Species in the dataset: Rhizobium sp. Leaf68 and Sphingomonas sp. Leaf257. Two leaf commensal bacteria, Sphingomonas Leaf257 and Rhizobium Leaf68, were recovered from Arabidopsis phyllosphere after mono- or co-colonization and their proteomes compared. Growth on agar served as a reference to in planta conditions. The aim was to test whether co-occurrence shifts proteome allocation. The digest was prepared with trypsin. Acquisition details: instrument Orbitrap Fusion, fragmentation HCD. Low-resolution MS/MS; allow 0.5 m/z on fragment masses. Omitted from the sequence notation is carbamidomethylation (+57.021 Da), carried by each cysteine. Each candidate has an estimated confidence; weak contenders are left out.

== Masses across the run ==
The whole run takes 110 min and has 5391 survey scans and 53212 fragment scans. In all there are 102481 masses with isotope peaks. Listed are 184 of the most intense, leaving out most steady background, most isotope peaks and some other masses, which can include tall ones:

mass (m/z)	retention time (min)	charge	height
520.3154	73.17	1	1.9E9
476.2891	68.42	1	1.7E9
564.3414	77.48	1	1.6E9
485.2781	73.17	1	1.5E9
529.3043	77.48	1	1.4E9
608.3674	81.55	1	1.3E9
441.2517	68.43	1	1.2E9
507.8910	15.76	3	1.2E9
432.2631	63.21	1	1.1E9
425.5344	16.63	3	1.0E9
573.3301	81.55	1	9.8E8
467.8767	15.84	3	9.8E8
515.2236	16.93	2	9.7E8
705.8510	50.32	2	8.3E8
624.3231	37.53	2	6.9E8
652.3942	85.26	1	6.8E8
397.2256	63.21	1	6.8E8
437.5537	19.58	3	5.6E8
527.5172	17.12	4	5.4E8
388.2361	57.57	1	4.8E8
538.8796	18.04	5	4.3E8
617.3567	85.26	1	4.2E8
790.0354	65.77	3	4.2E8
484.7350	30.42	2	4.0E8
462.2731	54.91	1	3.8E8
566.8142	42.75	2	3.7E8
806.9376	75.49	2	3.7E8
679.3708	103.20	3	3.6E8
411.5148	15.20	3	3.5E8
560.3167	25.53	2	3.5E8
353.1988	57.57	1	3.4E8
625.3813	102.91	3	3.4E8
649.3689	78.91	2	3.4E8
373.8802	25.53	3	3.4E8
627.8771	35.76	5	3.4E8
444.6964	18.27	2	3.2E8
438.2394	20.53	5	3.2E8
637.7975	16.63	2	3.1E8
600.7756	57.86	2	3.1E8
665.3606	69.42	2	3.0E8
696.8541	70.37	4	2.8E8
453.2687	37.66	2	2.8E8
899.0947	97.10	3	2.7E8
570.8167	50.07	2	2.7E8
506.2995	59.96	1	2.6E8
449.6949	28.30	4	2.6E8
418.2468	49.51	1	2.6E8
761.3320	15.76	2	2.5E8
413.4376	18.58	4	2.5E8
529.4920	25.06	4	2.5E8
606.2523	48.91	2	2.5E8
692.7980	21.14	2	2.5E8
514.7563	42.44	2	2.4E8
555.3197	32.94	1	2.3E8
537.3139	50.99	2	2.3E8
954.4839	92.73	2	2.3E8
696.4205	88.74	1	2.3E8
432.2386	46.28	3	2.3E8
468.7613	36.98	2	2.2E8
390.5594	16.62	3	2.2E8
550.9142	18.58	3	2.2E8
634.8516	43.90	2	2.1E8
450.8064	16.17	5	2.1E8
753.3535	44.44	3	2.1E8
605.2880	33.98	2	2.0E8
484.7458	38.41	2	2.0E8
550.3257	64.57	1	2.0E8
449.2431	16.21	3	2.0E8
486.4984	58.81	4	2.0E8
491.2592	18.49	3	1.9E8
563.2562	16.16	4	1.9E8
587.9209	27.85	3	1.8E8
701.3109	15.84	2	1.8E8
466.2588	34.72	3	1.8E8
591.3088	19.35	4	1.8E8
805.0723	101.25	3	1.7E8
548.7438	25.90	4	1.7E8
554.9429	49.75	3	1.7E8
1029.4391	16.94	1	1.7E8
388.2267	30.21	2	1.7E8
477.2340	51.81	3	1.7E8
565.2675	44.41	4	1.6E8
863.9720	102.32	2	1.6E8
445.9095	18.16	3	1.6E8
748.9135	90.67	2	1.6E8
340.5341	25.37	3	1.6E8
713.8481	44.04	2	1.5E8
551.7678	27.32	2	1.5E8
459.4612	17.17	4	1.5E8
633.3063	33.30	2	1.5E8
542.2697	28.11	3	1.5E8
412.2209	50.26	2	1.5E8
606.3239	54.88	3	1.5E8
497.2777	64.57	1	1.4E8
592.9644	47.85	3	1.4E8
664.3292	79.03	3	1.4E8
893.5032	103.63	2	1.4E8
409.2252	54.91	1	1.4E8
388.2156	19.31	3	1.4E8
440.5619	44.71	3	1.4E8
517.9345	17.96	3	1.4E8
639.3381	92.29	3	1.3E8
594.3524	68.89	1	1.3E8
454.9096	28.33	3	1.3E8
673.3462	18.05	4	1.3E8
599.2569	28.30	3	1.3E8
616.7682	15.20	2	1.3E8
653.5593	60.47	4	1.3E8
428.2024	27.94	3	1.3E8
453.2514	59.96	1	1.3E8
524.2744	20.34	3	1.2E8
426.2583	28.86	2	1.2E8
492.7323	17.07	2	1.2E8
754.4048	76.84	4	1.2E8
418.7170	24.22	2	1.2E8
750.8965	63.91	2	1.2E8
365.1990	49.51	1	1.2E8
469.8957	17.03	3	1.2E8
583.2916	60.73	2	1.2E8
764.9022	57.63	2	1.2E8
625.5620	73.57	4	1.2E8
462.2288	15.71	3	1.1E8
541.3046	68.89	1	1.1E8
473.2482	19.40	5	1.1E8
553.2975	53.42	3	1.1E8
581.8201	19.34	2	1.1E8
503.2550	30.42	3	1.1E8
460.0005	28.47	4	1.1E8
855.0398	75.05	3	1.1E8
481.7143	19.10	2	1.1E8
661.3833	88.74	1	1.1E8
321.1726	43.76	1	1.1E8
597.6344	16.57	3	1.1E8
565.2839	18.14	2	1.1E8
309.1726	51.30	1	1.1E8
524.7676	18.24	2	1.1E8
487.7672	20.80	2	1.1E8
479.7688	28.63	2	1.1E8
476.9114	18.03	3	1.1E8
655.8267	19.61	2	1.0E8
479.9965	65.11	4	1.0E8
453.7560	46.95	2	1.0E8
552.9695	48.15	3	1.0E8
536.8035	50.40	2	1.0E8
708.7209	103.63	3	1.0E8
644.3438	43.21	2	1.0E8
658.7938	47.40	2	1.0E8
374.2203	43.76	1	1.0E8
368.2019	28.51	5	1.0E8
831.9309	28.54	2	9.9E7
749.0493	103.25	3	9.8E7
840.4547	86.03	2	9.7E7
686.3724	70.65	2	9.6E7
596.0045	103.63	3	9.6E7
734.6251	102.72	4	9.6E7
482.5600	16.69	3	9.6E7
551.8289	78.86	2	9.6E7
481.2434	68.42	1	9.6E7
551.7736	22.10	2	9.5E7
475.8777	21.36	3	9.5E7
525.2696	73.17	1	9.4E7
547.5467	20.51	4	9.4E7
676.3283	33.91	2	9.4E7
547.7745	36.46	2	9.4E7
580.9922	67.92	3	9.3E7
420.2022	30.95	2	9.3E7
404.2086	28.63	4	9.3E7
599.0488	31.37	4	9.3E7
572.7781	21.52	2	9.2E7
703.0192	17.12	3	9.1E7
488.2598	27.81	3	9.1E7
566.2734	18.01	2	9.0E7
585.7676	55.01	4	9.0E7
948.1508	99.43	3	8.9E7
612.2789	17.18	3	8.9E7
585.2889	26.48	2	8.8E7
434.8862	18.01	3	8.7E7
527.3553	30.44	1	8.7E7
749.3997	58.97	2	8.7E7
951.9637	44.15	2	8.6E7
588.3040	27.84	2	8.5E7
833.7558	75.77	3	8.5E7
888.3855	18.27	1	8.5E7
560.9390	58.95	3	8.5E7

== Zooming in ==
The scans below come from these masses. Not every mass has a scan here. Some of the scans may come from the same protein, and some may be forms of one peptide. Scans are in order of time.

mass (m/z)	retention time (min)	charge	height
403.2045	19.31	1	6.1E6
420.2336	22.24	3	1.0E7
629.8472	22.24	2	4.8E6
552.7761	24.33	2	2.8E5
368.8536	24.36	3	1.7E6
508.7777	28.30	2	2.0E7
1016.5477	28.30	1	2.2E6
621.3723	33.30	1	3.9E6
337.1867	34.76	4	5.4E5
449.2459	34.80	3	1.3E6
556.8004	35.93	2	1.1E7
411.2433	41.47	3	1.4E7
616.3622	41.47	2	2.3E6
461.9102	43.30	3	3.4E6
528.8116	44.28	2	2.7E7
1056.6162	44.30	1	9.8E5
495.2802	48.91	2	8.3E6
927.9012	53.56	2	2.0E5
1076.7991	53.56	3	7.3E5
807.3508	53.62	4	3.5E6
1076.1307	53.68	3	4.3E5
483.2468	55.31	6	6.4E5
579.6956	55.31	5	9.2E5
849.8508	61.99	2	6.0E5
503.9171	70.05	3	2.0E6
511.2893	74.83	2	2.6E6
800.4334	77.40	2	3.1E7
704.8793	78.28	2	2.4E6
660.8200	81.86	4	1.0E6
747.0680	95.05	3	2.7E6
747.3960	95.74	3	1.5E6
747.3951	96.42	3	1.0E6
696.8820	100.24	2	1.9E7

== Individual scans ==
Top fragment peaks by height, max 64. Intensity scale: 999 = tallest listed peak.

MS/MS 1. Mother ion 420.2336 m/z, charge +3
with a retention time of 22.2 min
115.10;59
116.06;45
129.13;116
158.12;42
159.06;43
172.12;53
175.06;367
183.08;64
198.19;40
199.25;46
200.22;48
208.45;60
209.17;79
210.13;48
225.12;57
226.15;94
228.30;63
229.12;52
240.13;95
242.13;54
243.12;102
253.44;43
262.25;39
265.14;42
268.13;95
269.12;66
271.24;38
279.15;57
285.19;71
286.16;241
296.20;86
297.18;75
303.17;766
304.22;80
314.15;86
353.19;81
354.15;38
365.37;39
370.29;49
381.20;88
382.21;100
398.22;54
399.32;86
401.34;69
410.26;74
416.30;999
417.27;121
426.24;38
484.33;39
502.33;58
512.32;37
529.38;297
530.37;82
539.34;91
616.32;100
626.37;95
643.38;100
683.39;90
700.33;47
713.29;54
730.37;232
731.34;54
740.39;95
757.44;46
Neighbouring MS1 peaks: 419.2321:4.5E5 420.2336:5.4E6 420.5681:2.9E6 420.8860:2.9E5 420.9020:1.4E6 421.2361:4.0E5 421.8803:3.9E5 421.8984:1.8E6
Top hit: NKASTGGNLLQR (prob. 98%)
Source protein: Xanthine dehydrogenase family protein subunit M (N4G62_02775, A0ABU5LM05, Sphingomonas sanguinis)
Fragment ions:
175.06	y1
225.12	b2-H2O
226.15	b2-NH3
243.12	b2
285.19	y2-H2O
286.16	a3 or y2-NH3
296.20	b3-H2O
303.17	y2
314.15	b3
398.22	y3-H2O
399.32	y3-NH3
401.34	b4
416.30	y3
417.27	y3 isotope
502.33	b5
512.32	y4-NH3
529.38	y4
530.37	y4 isotope
616.32	b7
626.37	y5-NH3
643.38	y5
683.39	y6-NH3
700.33	y6
730.37	b8
731.34	b8 isotope
740.39	y7-NH3
757.44	y7

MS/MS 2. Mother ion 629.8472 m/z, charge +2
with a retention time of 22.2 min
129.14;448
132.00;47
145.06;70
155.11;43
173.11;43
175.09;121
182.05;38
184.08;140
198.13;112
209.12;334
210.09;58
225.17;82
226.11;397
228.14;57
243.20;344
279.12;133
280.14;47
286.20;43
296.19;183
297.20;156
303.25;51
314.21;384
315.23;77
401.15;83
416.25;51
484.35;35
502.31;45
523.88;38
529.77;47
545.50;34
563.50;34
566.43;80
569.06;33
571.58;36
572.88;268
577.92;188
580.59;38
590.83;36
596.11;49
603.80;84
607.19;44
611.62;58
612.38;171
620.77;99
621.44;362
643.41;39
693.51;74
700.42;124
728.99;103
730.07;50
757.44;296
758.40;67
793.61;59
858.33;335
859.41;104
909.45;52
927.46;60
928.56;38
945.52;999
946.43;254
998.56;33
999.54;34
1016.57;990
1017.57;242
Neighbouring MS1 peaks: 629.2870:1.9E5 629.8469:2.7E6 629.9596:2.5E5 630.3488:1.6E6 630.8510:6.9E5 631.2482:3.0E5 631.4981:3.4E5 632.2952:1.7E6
The same neutral mass as scan 1, at another charge and at about the same time. The peaks in common include that scan's b4, b5, y1, y2, y3, y5, y6 and y7.
Top hit: NKASTGGNLLQR (prob. 99%)
Source protein: Xanthine dehydrogenase family protein subunit M (N4G62_02775, A0ABU5LM05, Sphingomonas sanguinis)
Fragment ions:
175.09	y1
225.17	b2-H2O
226.11	b2-NH3
243.20	b2
296.19	b3-H2O
303.25	y2
314.21	b3
401.15	b4
416.25	y3
484.35	b5-H2O
502.31	b5
572.88	y11²⁺
620.77	precursor-H2O²⁺
643.41	y5
700.42	y6
757.44	y7
758.40	y7 isotope
858.33	y8
859.41	y8 isotope
927.46	y9-H2O
945.52	y9
946.43	y9 isotope
998.56	y10-H2O
999.54	y10-NH3
1016.57	y10
1017.57	y10 isotope

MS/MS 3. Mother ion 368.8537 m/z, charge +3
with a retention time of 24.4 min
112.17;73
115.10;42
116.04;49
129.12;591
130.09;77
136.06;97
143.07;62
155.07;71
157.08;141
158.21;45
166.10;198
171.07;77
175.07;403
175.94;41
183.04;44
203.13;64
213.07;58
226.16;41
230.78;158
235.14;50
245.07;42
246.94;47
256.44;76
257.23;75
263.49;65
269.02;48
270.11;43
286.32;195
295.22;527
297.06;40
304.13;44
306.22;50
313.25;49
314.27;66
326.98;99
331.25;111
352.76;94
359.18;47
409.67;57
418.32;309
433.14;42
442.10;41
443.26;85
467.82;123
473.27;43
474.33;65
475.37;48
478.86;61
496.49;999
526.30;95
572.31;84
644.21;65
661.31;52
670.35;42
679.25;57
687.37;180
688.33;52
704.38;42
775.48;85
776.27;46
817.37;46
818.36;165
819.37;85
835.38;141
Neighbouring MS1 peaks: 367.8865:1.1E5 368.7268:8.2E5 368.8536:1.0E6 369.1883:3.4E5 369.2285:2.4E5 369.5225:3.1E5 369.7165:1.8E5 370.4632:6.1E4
Top hit: IGVMDEERR (prob. 99%)
Source protein: Malate synthase G (glcB, A0ABU5LKT1, Sphingomonas sanguinis)
Fragment ions:
143.07	a2
157.08	y1-H2O
166.10	y2²⁺
171.07	b2
175.07	y1
230.78	y3²⁺
286.32	y4-H2O²⁺
295.22	y4²⁺
331.25	y2
352.76	y5²⁺
418.32	y6²⁺
443.26	y3-NH3
467.82	y7²⁺
496.49	y8²⁺
572.31	y4-NH3
687.37	y5-NH3
688.33	y5-NH3 isotope
704.38	y5
818.36	y6-NH3
819.37	y6-NH3 isotope
835.38	y6

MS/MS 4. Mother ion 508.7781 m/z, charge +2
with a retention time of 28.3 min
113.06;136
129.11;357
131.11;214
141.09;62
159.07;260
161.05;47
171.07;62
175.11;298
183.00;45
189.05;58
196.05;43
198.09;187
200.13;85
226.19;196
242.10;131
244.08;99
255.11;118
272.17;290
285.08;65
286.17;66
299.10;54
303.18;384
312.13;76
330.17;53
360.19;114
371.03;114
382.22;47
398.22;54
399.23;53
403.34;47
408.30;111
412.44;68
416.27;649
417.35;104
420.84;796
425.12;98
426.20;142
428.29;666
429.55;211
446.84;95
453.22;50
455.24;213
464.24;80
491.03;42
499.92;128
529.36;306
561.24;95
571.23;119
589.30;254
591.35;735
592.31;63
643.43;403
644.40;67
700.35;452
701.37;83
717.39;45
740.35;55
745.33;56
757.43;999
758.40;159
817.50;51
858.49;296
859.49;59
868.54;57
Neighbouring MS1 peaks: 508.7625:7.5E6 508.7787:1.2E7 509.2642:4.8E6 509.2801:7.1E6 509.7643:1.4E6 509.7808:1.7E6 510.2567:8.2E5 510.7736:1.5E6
Compared with scan 1, the neutral mass is about 242.14 Da lighter. Recurring here: scan 1's y1, y2, y3, y4, y5, y6 and y7. Moved by the same mass: scan 1's b4 to 159.07 (b2 here).
Top hit: ASTGGNLLQR (prob. 99%)
Source protein: Xanthine dehydrogenase family protein subunit M (N4G62_02775, A0ABU5LM05, Sphingomonas sanguinis)
Fragment ions:
131.11	a2
141.09	b2-H2O
159.07	b2
175.11	y1
242.10	b3-H2O
285.08	y2-H2O
286.17	y2-NH3
299.10	b4-H2O
303.18	y2
398.22	y3-H2O
416.27	y3
417.35	y3 isotope
499.92	precursor-H2O²⁺
529.36	y4
643.43	y5
644.40	y5 isotope
700.35	y6
701.37	y6 isotope
740.35	y7-NH3
757.43	y7
758.40	y7 isotope
858.49	y8
859.49	y8 isotope

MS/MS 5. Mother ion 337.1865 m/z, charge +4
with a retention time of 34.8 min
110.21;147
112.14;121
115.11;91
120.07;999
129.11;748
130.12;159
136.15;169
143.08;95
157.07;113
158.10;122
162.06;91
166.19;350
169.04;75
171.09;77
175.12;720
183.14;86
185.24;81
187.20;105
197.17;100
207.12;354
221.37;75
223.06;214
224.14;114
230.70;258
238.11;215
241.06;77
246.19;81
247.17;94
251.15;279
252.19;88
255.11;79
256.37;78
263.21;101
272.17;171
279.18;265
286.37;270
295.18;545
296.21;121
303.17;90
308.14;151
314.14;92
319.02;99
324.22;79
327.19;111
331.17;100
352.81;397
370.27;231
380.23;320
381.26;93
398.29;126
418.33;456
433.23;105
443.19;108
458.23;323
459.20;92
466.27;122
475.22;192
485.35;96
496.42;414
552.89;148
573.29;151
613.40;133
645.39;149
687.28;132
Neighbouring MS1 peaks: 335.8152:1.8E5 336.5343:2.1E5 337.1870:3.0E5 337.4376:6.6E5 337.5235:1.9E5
Against scan 3, this peptide measures about 241.18 Da heavier. Shared peaks include that scan's y1, y2, y2²⁺, y4²⁺, y5²⁺, y6²⁺ and y8²⁺.
Top hit: IKIGVMDEERR (prob. 95%)
Source protein: Malate synthase G (glcB, A0ABU5LKT1, Sphingomonas sanguinis)
Fragment ions:
166.19	y2²⁺
175.12	y1
207.12	b4²⁺
256.37	b5²⁺
295.18	y4²⁺
327.19	a3
331.17	y2
352.81	y5²⁺
418.33	y6²⁺
496.42	y8²⁺
552.89	y9²⁺

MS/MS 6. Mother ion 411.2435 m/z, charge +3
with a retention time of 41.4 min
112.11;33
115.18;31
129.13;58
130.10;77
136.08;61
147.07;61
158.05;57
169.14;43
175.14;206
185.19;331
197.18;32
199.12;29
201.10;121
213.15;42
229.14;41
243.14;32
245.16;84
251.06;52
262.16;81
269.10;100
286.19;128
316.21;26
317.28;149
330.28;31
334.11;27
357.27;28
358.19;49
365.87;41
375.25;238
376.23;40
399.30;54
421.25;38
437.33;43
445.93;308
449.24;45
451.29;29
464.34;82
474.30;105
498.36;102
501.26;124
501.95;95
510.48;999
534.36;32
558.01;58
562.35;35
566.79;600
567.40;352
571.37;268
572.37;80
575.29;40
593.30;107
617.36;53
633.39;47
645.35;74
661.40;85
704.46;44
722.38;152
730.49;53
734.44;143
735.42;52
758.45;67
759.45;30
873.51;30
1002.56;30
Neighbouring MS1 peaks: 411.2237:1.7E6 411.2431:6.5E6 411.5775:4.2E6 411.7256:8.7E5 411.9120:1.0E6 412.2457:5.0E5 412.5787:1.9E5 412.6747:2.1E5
Top hit: VIERYPVLSR (prob. 99%)
Source protein: Xanthine dehydrogenase family protein subunit M (N4G62_02775, A0ABU5LM05, Sphingomonas sanguinis)
Fragment ions:
136.08	imm. Y
175.14	y1
185.19	a2
213.15	b2
245.16	y2-NH3
262.16	y2
286.19	y5²⁺
357.27	y3-H2O
358.19	y3-NH3
375.25	y3
376.23	y3 isotope
445.93	y7²⁺
474.30	y4
498.36	b4
501.26	y8-H2O²⁺
510.48	y8²⁺
566.79	y9²⁺
571.37	y5
572.37	y5 isotope
661.40	b5
734.44	y6
735.42	y6 isotope
758.45	b6
759.45	b6 isotope
873.51	y7-NH3
1002.56	y8-NH3

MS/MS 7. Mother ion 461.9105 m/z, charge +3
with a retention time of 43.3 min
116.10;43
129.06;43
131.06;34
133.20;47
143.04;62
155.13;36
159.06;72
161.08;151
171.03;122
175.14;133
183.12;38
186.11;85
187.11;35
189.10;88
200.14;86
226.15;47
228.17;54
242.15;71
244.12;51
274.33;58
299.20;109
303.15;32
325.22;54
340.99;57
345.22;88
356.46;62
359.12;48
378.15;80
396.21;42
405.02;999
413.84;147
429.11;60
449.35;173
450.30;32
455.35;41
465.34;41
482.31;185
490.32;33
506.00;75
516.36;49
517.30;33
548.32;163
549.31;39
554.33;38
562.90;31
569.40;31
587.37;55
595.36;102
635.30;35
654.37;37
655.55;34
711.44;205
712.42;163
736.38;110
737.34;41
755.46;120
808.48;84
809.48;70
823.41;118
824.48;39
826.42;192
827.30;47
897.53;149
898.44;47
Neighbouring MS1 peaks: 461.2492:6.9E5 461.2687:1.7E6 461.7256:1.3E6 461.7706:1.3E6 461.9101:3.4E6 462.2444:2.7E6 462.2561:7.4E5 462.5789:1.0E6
Top hit: TSANLAACIHAVR (prob. 99%)
Source protein: a variant or close relative of Malate synthase G (glcB, A0ABU5LKT1, Sphingomonas sanguinis)
Fragment ions:
161.08	a2
171.03	b2-H2O
175.14	y1
189.10	b2
274.33	y2
345.22	y3
378.15	y6²⁺
405.02	y7-H2O²⁺ or y7-NH3²⁺
413.84	y7²⁺
449.35	y8²⁺
482.31	y4
506.00	y9²⁺
562.90	y10²⁺
595.36	y5
755.46	y6
826.42	y7
827.30	y7 isotope
897.53	y8
898.44	y8 isotope

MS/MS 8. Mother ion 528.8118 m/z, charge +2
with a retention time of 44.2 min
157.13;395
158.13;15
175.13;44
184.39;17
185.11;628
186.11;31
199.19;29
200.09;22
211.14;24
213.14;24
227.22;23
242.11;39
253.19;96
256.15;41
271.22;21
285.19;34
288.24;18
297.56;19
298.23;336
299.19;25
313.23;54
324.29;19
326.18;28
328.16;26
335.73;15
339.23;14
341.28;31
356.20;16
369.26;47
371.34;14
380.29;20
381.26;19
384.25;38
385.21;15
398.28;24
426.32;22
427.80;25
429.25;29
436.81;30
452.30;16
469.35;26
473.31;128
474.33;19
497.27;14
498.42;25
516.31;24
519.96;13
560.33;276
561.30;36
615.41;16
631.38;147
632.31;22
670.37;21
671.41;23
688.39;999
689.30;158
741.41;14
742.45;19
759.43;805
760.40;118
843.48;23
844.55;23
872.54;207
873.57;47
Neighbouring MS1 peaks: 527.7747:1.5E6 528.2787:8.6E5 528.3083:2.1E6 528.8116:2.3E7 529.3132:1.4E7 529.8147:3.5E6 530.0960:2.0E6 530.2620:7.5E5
Top hit: ALLAGASGQLR (prob. 99%)
Source protein: Xanthine dehydrogenase family protein subunit M (N4G62_02775, A0ABU5LM05, Sphingomonas sanguinis)
Fragment ions:
157.13	a2 or y1-H2O
175.13	y1
185.11	b2
271.22	y2-NH3
288.24	y2
298.23	b3
341.28	a4
369.26	b4
426.32	b5
436.81	y9²⁺
469.35	a6
473.31	y4
474.33	y4 isotope
560.33	y5
561.30	y5 isotope
631.38	y6
632.31	y6 isotope
670.37	y7-H2O
671.41	y7-NH3
688.39	y7
689.30	y7 isotope
759.43	y8
760.40	y8 isotope
872.54	y9
873.57	y9 isotope

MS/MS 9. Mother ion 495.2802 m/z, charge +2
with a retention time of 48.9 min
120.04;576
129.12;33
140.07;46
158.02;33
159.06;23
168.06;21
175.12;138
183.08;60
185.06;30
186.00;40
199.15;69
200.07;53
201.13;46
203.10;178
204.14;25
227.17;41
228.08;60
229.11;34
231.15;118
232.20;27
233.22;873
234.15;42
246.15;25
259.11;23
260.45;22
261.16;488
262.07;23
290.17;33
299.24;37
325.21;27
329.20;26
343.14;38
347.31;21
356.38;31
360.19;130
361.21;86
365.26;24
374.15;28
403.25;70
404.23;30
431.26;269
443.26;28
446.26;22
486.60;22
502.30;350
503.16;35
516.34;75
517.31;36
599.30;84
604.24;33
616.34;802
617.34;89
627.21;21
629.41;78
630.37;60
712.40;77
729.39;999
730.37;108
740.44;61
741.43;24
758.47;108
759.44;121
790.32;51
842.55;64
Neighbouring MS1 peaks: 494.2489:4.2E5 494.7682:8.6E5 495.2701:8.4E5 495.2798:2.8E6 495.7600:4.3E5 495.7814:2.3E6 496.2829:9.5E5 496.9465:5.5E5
Top hit: FLLNAANAR (prob. 99%)
Source protein: Malate synthase G (glcB, A0ABU5LKT1, Sphingomonas sanguinis)
Fragment ions:
175.12	y1
233.22	a2
246.15	y2
261.16	b2
343.14	y3-NH3
360.19	y3
365.26	y7²⁺
431.26	y4
502.30	y5
503.16	y5 isotope
599.30	y6-NH3
616.34	y6
617.34	y6 isotope
630.37	b6
712.40	y7-NH3
729.39	y7
730.37	y7 isotope
842.55	y8

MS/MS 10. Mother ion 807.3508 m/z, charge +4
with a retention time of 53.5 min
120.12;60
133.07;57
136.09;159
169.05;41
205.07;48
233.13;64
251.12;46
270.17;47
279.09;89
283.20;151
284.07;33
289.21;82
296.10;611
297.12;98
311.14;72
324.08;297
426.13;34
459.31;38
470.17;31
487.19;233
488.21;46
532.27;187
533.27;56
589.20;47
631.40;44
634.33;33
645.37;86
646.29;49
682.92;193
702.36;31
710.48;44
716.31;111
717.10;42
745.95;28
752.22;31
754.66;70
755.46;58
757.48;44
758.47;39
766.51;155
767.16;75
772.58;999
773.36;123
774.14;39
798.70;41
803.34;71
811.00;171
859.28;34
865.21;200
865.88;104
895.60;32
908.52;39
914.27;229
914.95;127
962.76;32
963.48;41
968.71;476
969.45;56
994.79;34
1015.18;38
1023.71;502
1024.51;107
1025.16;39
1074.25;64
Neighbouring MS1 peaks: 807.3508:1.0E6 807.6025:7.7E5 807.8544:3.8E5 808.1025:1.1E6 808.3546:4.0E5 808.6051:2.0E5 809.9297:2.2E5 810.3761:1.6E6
Top hit: CYYFYDPATPCNKREPGSGCSAIGGENR (prob. 99%)
Source protein: Xanthine dehydrogenase family protein subunit M (N4G62_02775, A0ABU5LM05, Sphingomonas sanguinis)
Fragment ions:
120.12	imm. F
133.07	a1
136.09	imm. Y
289.21	y2
296.10	a2
324.08	b2
487.19	b3
488.21	b3 isotope
532.27	y5
533.27	y5 isotope
631.40	y13²⁺
634.33	b4
645.37	y6
716.31	y7
772.58	y22³⁺
803.34	y8
811.00	y23³⁺
865.21	y24³⁺
914.27	y25³⁺
963.48	y9
968.71	y26³⁺
1023.71	y19²⁺
1074.25	y20²⁺

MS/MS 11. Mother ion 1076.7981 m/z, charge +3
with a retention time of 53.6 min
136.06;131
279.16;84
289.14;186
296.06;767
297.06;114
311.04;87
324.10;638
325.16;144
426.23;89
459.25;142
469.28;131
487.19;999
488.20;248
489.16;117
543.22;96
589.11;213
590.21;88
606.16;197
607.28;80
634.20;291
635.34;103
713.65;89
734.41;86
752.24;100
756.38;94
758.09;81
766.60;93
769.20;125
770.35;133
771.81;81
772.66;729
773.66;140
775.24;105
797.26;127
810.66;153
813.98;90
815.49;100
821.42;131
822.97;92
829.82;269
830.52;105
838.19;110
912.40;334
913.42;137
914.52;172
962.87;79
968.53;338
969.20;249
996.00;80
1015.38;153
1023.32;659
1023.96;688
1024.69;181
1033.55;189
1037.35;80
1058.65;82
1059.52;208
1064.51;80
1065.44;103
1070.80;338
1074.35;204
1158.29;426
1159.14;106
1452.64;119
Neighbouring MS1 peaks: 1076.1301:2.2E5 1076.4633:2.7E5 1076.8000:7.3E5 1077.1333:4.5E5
Top hit: CYYFYDPATPCNKREPGSGCSAIGGENR via the M+2 peak (prob. 60%); alternatively CYYFYDPATPCN[Deamidated]KREPGSGCSAIGGENR via the M+1 peak (prob. 25%); alternatively another sequence or form (prob. 15%)
Either deamidation, or the instrument picked a heavier isotope.
Source protein: Xanthine dehydrogenase family protein subunit M (N4G62_02775, A0ABU5LM05, Sphingomonas sanguinis)
Fragment ions (best match):
136.06	imm. Y
289.14	y2
296.06	a2
324.10	b2
459.25	a3
487.19	b3
488.20	b3 isotope
634.20	b4
635.34	b4 isotope
772.66	y22³⁺
797.26	b5
838.19	y16²⁺
912.40	b6
913.42	b6 isotope
968.53	y26³⁺
1023.96	y19²⁺
1074.35	y20²⁺
1158.29	y22²⁺
1452.64	y26²⁺

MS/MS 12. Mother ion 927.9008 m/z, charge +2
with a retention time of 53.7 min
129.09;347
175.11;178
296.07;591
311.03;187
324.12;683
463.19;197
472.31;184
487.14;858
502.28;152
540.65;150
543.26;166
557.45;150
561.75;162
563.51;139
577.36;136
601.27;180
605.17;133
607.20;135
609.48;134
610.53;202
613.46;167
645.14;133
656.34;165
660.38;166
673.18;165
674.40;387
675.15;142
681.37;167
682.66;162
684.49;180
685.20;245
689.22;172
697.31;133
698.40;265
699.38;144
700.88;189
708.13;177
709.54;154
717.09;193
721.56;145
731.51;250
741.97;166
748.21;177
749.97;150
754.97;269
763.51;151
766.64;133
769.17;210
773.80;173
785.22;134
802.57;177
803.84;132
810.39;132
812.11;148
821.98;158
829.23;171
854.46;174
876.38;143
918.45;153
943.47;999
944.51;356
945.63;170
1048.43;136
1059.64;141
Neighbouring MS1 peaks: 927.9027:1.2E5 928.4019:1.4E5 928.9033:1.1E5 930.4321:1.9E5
Top hit: CYYFYDPATPCNKR (prob. 70%); alternatively another sequence or form (prob. 30%)
Source protein: Xanthine dehydrogenase family protein subunit M (N4G62_02775, A0ABU5LM05, Sphingomonas sanguinis), if the peptide is right
Fragment ions:
175.11	y1
296.07	a2
324.12	b2
472.31	y8²⁺
487.14	b3
577.36	y4
656.34	y5-H2O
674.40	y5
943.47	y8
944.51	y8 isotope

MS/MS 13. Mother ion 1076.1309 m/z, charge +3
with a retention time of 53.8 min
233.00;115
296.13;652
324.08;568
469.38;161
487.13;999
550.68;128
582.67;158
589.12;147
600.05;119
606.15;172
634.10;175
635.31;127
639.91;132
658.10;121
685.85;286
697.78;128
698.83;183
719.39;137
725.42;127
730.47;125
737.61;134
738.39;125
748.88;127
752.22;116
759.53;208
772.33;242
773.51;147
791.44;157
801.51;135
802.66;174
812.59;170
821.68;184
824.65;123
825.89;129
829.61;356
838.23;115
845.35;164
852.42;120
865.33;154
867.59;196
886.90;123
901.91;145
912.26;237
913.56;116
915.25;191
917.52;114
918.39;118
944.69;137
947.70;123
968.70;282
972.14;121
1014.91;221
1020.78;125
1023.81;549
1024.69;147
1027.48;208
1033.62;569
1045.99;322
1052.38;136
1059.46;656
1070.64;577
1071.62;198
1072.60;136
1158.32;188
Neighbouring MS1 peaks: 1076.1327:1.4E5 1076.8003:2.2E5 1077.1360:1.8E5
The same neutral mass as scan 10, at another charge and at about the same time. Shared peaks include that scan's b2, b3, b4 and y19²⁺.
Top hit: CYYFYDPATPCNKREPGSGCSAIGGENR (prob. 90%)
Source protein: Xanthine dehydrogenase family protein subunit M (N4G62_02775, A0ABU5LM05, Sphingomonas sanguinis)
Fragment ions:
296.13	a2
324.08	b2
487.13	b3
634.10	b4
912.26	b6
1023.81	y19²⁺
1158.32	y22²⁺

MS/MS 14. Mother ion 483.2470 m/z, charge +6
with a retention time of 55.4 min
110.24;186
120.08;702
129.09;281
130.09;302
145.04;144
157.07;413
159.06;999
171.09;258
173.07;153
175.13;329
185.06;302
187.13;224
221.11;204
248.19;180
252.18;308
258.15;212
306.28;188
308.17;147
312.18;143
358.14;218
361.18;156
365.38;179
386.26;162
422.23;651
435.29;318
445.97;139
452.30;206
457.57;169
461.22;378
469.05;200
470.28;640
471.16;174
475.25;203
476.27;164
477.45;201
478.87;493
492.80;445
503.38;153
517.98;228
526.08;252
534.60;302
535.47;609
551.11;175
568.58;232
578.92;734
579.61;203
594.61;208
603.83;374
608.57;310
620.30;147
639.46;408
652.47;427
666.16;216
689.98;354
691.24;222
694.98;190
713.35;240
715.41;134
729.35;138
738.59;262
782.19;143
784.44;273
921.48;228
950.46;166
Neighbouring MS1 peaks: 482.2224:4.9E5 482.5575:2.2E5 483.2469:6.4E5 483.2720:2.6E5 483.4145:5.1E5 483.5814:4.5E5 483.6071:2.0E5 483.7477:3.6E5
Top hit: GAHPLSGASTAWVPSPTAATLHATHYHR (prob. 99%)
Source protein: Malate synthase G (glcB, A0ABU5LKT1, Sphingomonas sanguinis)
Fragment ions:
110.24	imm. H
129.09	b2
157.07	y1-H2O or y2²⁺
159.06	imm. W
175.13	y1
248.19	b3-H2O
312.18	y2
461.22	y7²⁺
475.25	y3
517.98	y8²⁺
603.83	y10²⁺
620.30	b7
639.46	y11²⁺
689.98	y12²⁺
691.24	b8
713.35	y5
738.59	y13²⁺
782.19	y14²⁺
784.44	y6
921.48	y7
950.46	b11

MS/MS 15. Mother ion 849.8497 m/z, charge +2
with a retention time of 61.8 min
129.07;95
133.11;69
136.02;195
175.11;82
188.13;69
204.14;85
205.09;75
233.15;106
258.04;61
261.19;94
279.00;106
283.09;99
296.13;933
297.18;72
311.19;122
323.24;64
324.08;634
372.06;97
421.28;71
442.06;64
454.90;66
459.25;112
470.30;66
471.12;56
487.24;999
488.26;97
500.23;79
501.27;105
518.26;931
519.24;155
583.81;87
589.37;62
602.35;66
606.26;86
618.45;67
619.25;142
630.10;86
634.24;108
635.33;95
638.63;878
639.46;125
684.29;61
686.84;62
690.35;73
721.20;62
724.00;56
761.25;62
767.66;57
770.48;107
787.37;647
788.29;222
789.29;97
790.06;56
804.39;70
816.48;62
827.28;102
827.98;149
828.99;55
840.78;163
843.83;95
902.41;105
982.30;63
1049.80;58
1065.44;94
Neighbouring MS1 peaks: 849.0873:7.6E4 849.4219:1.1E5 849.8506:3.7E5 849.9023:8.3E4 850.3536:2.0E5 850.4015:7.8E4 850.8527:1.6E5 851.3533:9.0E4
Relative to scan 13, the neutral mass is about 1527.69 Da lighter. Recurring here: scan 13's b2, b3 and b4.
Top hit: CYYFYDPATPCNK (prob. 99%)
Source protein: Xanthine dehydrogenase family protein subunit M (N4G62_02775, A0ABU5LM05, Sphingomonas sanguinis)
Fragment ions:
129.07	y1-H2O
133.11	a1
136.02	imm. Y
261.19	y2
296.13	a2
324.08	b2
421.28	y3
459.25	a3
487.24	b3
488.26	b3 isotope
500.23	y4-H2O
501.27	y4-NH3
518.26	y4
519.24	y4 isotope
602.35	y5-NH3
606.26	a4
619.25	y5
634.24	b4
690.35	y6
787.37	y7
788.29	y7 isotope
840.78	precursor-H2O²⁺
902.41	y8
1065.44	y9

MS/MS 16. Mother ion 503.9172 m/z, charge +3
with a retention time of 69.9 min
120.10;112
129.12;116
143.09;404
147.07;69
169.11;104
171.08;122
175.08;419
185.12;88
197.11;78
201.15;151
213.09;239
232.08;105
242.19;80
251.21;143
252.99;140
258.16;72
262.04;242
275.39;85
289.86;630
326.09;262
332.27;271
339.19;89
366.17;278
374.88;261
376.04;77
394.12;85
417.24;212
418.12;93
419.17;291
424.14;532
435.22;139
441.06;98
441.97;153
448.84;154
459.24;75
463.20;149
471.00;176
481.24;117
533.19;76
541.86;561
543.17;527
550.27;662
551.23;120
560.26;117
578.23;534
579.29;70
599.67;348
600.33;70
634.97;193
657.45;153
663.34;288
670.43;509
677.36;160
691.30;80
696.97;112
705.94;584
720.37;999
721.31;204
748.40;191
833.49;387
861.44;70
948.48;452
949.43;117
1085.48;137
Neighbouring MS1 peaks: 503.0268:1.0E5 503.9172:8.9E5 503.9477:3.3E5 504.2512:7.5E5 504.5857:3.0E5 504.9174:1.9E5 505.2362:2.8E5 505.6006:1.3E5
Top hit: VPDLHDIGLMEDR (prob. 70%); alternatively VPDIHDIGLMEDR (prob. 30%)
Mass alone cannot separate the I and L versions.
Source protein: Malate synthase G (glcB, A0ABU5LKT1, Sphingomonas sanguinis)
Fragment ions (best match):
169.11	a2
175.08	y1
197.11	b2
332.27	y5²⁺
339.19	b6²⁺
417.24	y7²⁺
419.17	y3
424.14	b8²⁺
481.24	b9²⁺
533.19	y4-NH3
543.17	y9²⁺
550.27	y4
551.23	y4 isotope
599.67	y10²⁺
657.45	y11²⁺
663.34	y5
677.36	b6
696.97	y12-H2O²⁺
705.94	y12²⁺
720.37	y6
721.31	y6 isotope
833.49	y7
948.48	y8
949.43	y8 isotope
1085.48	y9

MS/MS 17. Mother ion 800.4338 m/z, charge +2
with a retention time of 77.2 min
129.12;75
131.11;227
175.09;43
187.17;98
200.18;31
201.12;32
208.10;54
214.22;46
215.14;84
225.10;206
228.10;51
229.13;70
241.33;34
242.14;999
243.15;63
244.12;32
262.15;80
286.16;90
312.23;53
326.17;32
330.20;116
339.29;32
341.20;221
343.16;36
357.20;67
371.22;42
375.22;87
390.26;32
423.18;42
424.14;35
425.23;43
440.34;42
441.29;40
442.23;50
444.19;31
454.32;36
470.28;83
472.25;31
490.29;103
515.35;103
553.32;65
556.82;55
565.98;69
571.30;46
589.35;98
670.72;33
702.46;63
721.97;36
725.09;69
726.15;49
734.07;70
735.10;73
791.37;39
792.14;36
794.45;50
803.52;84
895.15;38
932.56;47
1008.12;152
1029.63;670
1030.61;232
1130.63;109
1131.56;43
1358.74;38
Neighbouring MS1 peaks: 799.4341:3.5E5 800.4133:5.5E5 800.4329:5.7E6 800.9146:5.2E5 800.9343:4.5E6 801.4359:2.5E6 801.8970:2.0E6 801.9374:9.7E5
Top hit: LQVETPETLVDISR (prob. 99%)
Source protein: Xanthine dehydrogenase family protein subunit M (N4G62_02775, A0ABU5LM05, Sphingomonas sanguinis)
Fragment ions:
175.09	y1
214.22	a2
225.10	b2-NH3
242.14	b2
262.15	y2
341.20	b3
357.20	y3-H2O
375.22	y3
442.23	a4
470.28	b4
472.25	y4-H2O
490.29	y4
515.35	y9²⁺
553.32	b5-H2O
565.98	y10²⁺
589.35	y5
702.46	y6
803.52	y7
932.56	y8
1029.63	y9
1030.61	y9 isotope
1130.63	y10
1131.56	y10 isotope
1358.74	y12

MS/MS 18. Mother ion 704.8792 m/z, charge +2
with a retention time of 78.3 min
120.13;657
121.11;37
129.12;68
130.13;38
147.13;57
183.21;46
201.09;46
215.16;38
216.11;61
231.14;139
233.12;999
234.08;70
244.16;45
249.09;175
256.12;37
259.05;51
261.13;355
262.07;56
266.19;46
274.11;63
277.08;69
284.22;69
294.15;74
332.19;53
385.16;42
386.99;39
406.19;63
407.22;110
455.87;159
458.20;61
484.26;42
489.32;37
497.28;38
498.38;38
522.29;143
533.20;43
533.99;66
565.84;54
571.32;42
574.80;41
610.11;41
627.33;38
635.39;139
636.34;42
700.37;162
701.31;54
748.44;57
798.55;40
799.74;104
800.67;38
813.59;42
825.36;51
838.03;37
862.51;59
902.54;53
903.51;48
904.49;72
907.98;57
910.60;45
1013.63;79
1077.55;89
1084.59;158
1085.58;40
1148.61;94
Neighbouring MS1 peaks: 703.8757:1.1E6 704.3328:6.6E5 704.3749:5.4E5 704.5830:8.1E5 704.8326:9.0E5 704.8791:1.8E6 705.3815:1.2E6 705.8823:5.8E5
Top hit: FIAGGTNLLDLM[Oxidation]K (prob. 85%); alternatively FLAGGTNLLDLM[Oxidation]K (prob. 15%)
Mass alone cannot separate the I and L versions.
Source protein: Xanthine dehydrogenase family protein subunit M (N4G62_02775, A0ABU5LM05, Sphingomonas sanguinis)
Fragment ions (best match):
129.12	y1-H2O
147.13	y1
233.12	a2
261.13	b2
277.08	y2-NH3
294.15	y2
332.19	b3
407.22	y3
522.29	y4
574.80	y11²⁺
635.39	y5
636.34	y5 isotope
748.44	y6
862.51	y7
1077.55	y10
1148.61	y11

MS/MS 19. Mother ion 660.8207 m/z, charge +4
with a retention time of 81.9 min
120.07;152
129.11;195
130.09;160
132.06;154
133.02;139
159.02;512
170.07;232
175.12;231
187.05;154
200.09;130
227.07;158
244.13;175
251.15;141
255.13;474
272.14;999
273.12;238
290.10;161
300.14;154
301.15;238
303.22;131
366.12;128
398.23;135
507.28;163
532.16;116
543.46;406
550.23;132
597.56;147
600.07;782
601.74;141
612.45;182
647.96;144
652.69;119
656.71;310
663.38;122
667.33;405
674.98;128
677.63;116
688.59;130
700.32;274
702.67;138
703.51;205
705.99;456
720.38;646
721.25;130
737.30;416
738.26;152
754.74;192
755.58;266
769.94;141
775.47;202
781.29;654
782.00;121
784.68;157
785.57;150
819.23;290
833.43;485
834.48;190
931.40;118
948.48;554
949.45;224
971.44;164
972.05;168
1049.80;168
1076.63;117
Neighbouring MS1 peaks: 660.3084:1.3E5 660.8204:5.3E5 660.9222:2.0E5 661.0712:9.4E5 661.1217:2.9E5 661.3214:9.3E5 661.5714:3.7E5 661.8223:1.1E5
Top hit: WIDQGVGCSKVPDLHDIGLMEDR (prob. 70%); alternatively WIDQGVGCSKVPDIHDIGLMEDR (prob. 30%)
Mass alone cannot separate the I and L versions.
Source protein: Malate synthase G (glcB, A0ABU5LKT1, Sphingomonas sanguinis)
Fragment ions (best match):
159.02	imm. W
175.12	y1
290.10	y2
300.14	b2
543.46	y9²⁺ or b4
550.23	y4
600.07	y10²⁺
656.71	precursor-H2O⁴⁺
663.38	y5
700.32	y19³⁺
705.99	y12²⁺
720.38	y6
721.25	y6 isotope
755.58	y13²⁺
781.29	y21³⁺
833.43	y7
834.48	y7 isotope
931.40	y8-NH3
948.48	y8
949.45	y8 isotope
971.44	y17²⁺
1049.80	y19²⁺

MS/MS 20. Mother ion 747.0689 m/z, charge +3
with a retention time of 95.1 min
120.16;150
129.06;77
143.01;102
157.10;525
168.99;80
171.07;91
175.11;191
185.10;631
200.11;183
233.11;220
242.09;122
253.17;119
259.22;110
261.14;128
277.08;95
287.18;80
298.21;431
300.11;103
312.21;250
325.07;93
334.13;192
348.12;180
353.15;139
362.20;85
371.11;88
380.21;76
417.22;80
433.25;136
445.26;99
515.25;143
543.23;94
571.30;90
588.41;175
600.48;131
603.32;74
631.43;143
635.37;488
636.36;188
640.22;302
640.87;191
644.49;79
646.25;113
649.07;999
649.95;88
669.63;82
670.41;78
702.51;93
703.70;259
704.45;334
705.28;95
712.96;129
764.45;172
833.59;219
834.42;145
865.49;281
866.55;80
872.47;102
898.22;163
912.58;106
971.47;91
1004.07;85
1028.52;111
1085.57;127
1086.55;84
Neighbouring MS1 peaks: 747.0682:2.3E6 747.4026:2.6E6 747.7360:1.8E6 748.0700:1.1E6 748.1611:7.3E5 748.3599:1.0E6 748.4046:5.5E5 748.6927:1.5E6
Top hit: ALIFEGLAQPNGYTEPLLHR (prob. 99%)
Source protein: Malate synthase G (glcB, A0ABU5LKT1, Sphingomonas sanguinis)
Fragment ions:
120.16	imm. F
157.10	a2 or y1-H2O
175.11	y1
185.10	b2
298.21	b3
312.21	y2
417.22	a4
433.25	y7²⁺ or y11³⁺
445.26	b4
600.48	y10²⁺
603.32	a6
631.43	b6
635.37	y5
636.36	y5 isotope
649.07	y11²⁺
712.96	y12²⁺
764.45	y6
833.59	y15²⁺
865.49	y7
866.55	y7 isotope
898.22	y16²⁺
971.47	y17²⁺
1028.52	y8
1085.57	y9
1086.55	y9 isotope

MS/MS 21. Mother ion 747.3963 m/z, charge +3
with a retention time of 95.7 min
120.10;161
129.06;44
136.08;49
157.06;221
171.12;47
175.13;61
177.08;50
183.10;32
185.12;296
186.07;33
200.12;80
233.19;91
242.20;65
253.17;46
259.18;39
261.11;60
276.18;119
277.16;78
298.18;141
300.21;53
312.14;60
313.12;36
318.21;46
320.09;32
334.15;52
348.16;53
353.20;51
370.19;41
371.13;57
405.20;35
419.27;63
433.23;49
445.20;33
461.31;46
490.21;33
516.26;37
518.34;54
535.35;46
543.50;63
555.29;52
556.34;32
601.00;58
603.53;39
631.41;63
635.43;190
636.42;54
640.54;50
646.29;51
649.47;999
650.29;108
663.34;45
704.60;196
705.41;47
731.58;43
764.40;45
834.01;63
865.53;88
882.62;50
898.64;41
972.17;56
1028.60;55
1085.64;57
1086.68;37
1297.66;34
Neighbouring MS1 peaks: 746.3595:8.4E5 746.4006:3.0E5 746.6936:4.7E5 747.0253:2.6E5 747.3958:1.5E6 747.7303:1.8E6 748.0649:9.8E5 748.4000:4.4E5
Relative to scan 20, the neutral mass is about 0.98 Da heavier. Recurring here: scan 20's y2, y5, y6, y7, y9, y11²⁺, y15²⁺ and y16²⁺.
Top hit: ALIFEGLAQPN[Deamidated]GYTEPLLHR (prob. 98%)
Source protein: Malate synthase G (glcB, A0ABU5LKT1, Sphingomonas sanguinis)
Fragment ions:
120.10	imm. F
136.08	imm. Y
157.06	a2 or y1-H2O
175.13	y1
185.12	b2
298.18	b3
312.14	y2
318.21	y5²⁺
445.20	b4
601.00	y10²⁺
631.41	b6
635.43	y5
636.42	y5 isotope
649.47	y11²⁺
704.60	y12-H2O²⁺
764.40	y6
834.01	y15²⁺
865.53	y7
898.64	y16²⁺
972.17	y17²⁺
1085.64	y9
1086.68	y9 isotope
1297.66	y11

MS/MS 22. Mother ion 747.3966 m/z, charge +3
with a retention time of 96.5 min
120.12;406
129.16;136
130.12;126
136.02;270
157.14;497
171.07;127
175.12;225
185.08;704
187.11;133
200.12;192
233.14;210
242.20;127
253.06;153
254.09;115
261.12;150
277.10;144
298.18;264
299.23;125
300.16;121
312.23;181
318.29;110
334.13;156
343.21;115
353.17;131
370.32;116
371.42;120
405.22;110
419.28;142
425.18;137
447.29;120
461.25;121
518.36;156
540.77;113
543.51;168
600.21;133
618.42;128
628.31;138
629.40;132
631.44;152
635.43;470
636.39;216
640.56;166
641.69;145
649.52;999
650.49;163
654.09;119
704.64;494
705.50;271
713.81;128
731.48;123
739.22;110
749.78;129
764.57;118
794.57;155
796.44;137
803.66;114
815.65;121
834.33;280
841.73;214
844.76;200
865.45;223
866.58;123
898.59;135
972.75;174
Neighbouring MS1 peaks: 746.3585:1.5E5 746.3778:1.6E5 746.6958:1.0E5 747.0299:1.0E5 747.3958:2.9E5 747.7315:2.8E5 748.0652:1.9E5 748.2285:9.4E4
The same precursor as scan 21. Recurring here: scan 21's y1, y2, y5, y5²⁺, y6, y7, y11²⁺ and y16²⁺.
Top hit: ALIFEGLAQPN[Deamidated]GYTEPLLHR (prob. 90%)
Source protein: Malate synthase G (glcB, A0ABU5LKT1, Sphingomonas sanguinis)
Fragment ions:
120.12	imm. F
136.02	imm. Y
157.14	a2 or y1-H2O
175.12	y1
185.08	b2
298.18	b3
312.23	y2
318.29	y5²⁺
425.18	y3
635.43	y5
636.39	y5 isotope
649.52	y11²⁺
713.81	y12²⁺
764.57	y6
794.57	b15-H2O²⁺
803.66	b15²⁺
865.45	y7
866.58	y7 isotope
898.59	y16²⁺

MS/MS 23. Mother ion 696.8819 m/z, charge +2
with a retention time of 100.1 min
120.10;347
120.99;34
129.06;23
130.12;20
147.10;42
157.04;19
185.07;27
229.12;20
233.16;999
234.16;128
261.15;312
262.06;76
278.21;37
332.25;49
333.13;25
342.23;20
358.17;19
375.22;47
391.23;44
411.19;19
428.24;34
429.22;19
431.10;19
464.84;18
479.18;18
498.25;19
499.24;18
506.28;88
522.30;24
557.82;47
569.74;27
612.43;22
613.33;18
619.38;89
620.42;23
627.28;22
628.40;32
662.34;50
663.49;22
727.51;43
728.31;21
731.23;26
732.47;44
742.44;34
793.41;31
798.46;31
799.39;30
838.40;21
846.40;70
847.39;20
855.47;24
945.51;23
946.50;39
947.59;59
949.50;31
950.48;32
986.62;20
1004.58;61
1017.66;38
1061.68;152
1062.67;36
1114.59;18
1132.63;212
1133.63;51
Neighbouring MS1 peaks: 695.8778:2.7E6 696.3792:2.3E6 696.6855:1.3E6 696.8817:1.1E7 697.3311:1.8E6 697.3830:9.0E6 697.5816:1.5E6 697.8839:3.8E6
Against scan 18, the neutral mass is about 15.99 Da lighter. Shared peaks include scan 18's b2, b3 and y1. Moved by the same mass: scan 18's y2 to 278.21, y3 to 391.23, y4 to 506.28, y5 to 619.38, y6 to 732.47.
Top hit: FIAGGTNLLDLMK (prob. 85%); alternatively FLAGGTNLLDLMK (prob. 15%)
Mass alone cannot separate the I and L versions.
Source protein: Xanthine dehydrogenase family protein subunit M (N4G62_02775, A0ABU5LM05, Sphingomonas sanguinis)
Fragment ions (best match):
129.06	y1-H2O
147.10	y1
233.16	a2
261.15	b2
278.21	y2
332.25	b3
391.23	y3
428.24	b5-H2O
506.28	y4
619.38	y5
620.42	y5 isotope
732.47	y6
947.59	y8
1004.58	y9
1061.68	y10
1062.67	y10 isotope
1114.59	y11-H2O
1132.63	y11
1133.63	y11 isotope

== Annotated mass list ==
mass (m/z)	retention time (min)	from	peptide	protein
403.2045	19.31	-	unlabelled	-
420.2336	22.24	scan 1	NKASTGGNLLQR	Xanthine dehydrogenase family protein subunit M (A0ABU5LM05)
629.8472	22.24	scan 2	NKASTGGNLLQR	Xanthine dehydrogenase family protein subunit M (A0ABU5LM05)
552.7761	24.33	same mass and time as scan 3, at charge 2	IGVMDEERR	glcB
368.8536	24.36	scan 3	IGVMDEERR	glcB
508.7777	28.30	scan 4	ASTGGNLLQR	Xanthine dehydrogenase family protein subunit M (A0ABU5LM05)
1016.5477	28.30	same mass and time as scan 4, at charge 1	ASTGGNLLQR	Xanthine dehydrogenase family protein subunit M (A0ABU5LM05)
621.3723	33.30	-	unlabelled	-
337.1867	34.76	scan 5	IKIGVMDEERR	glcB
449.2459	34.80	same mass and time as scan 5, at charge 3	IKIGVMDEERR	glcB
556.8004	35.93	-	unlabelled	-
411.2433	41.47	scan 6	VIERYPVLSR	Xanthine dehydrogenase family protein subunit M (A0ABU5LM05)
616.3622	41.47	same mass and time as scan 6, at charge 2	VIERYPVLSR	Xanthine dehydrogenase family protein subunit M (A0ABU5LM05)
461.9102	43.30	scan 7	TSANLAACIHAVR	a variant or close relative of glcB
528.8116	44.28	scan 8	ALLAGASGQLR	Xanthine dehydrogenase family protein subunit M (A0ABU5LM05)
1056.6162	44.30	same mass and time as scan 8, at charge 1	ALLAGASGQLR	Xanthine dehydrogenase family protein subunit M (A0ABU5LM05)
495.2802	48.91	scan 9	FLLNAANAR	glcB
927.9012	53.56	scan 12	CYYFYDPATPCNKR (uncertain)	Xanthine dehydrogenase family protein subunit M (A0ABU5LM05), if the peptide is right
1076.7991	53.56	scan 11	CYYFYDPATPCNKREPGSGCSAIGGENR via the M+2 peak (uncertain)	Xanthine dehydrogenase family protein subunit M (A0ABU5LM05)
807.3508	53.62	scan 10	CYYFYDPATPCNKREPGSGCSAIGGENR	Xanthine dehydrogenase family protein subunit M (A0ABU5LM05)
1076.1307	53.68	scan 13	CYYFYDPATPCNKREPGSGCSAIGGENR	Xanthine dehydrogenase family protein subunit M (A0ABU5LM05)
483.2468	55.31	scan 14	GAHPLSGASTAWVPSPTAATLHATHYHR	glcB
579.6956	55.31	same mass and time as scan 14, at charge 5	GAHPLSGASTAWVPSPTAATLHATHYHR	glcB
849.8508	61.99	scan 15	CYYFYDPATPCNK	Xanthine dehydrogenase family protein subunit M (A0ABU5LM05)
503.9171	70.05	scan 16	VPDLHDIGLMEDR (I or L uncertain)	glcB
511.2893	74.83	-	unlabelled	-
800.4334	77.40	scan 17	LQVETPETLVDISR	Xanthine dehydrogenase family protein subunit M (A0ABU5LM05)
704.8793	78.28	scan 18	FIAGGTNLLDLM[Oxidation]K	Xanthine dehydrogenase family protein subunit M (A0ABU5LM05)
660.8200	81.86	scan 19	WIDQGVGCSKVPDLHDIGLMEDR (I or L uncertain)	glcB
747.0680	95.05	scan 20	ALIFEGLAQPNGYTEPLLHR	glcB
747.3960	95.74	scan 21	ALIFEGLAQPN[Deamidated]GYTEPLLHR	glcB
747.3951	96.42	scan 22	ALIFEGLAQPN[Deamidated]GYTEPLLHR	glcB
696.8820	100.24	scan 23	FIAGGTNLLDLMK	Xanthine dehydrogenase family protein subunit M (A0ABU5LM05)

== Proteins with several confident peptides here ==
- Scans 1, 2, 4, 6, 8, 10, 11, 13, 15, 17, 18 and 23: 8 peptides of Xanthine dehydrogenase family protein subunit M (N4G62_02775, A0ABU5LM05, Sphingomonas sanguinis). These scans cover residues 26-52, 83-115 and 118-145 of its 327 residues. Scan 12 may belong here too.
- Scans 3, 5, 7, 9, 14, 16, 19, 20, 21 and 22: 8 peptides of Malate synthase G (glcB, A0ABU5LKT1, Sphingomonas sanguinis) or of its close relatives.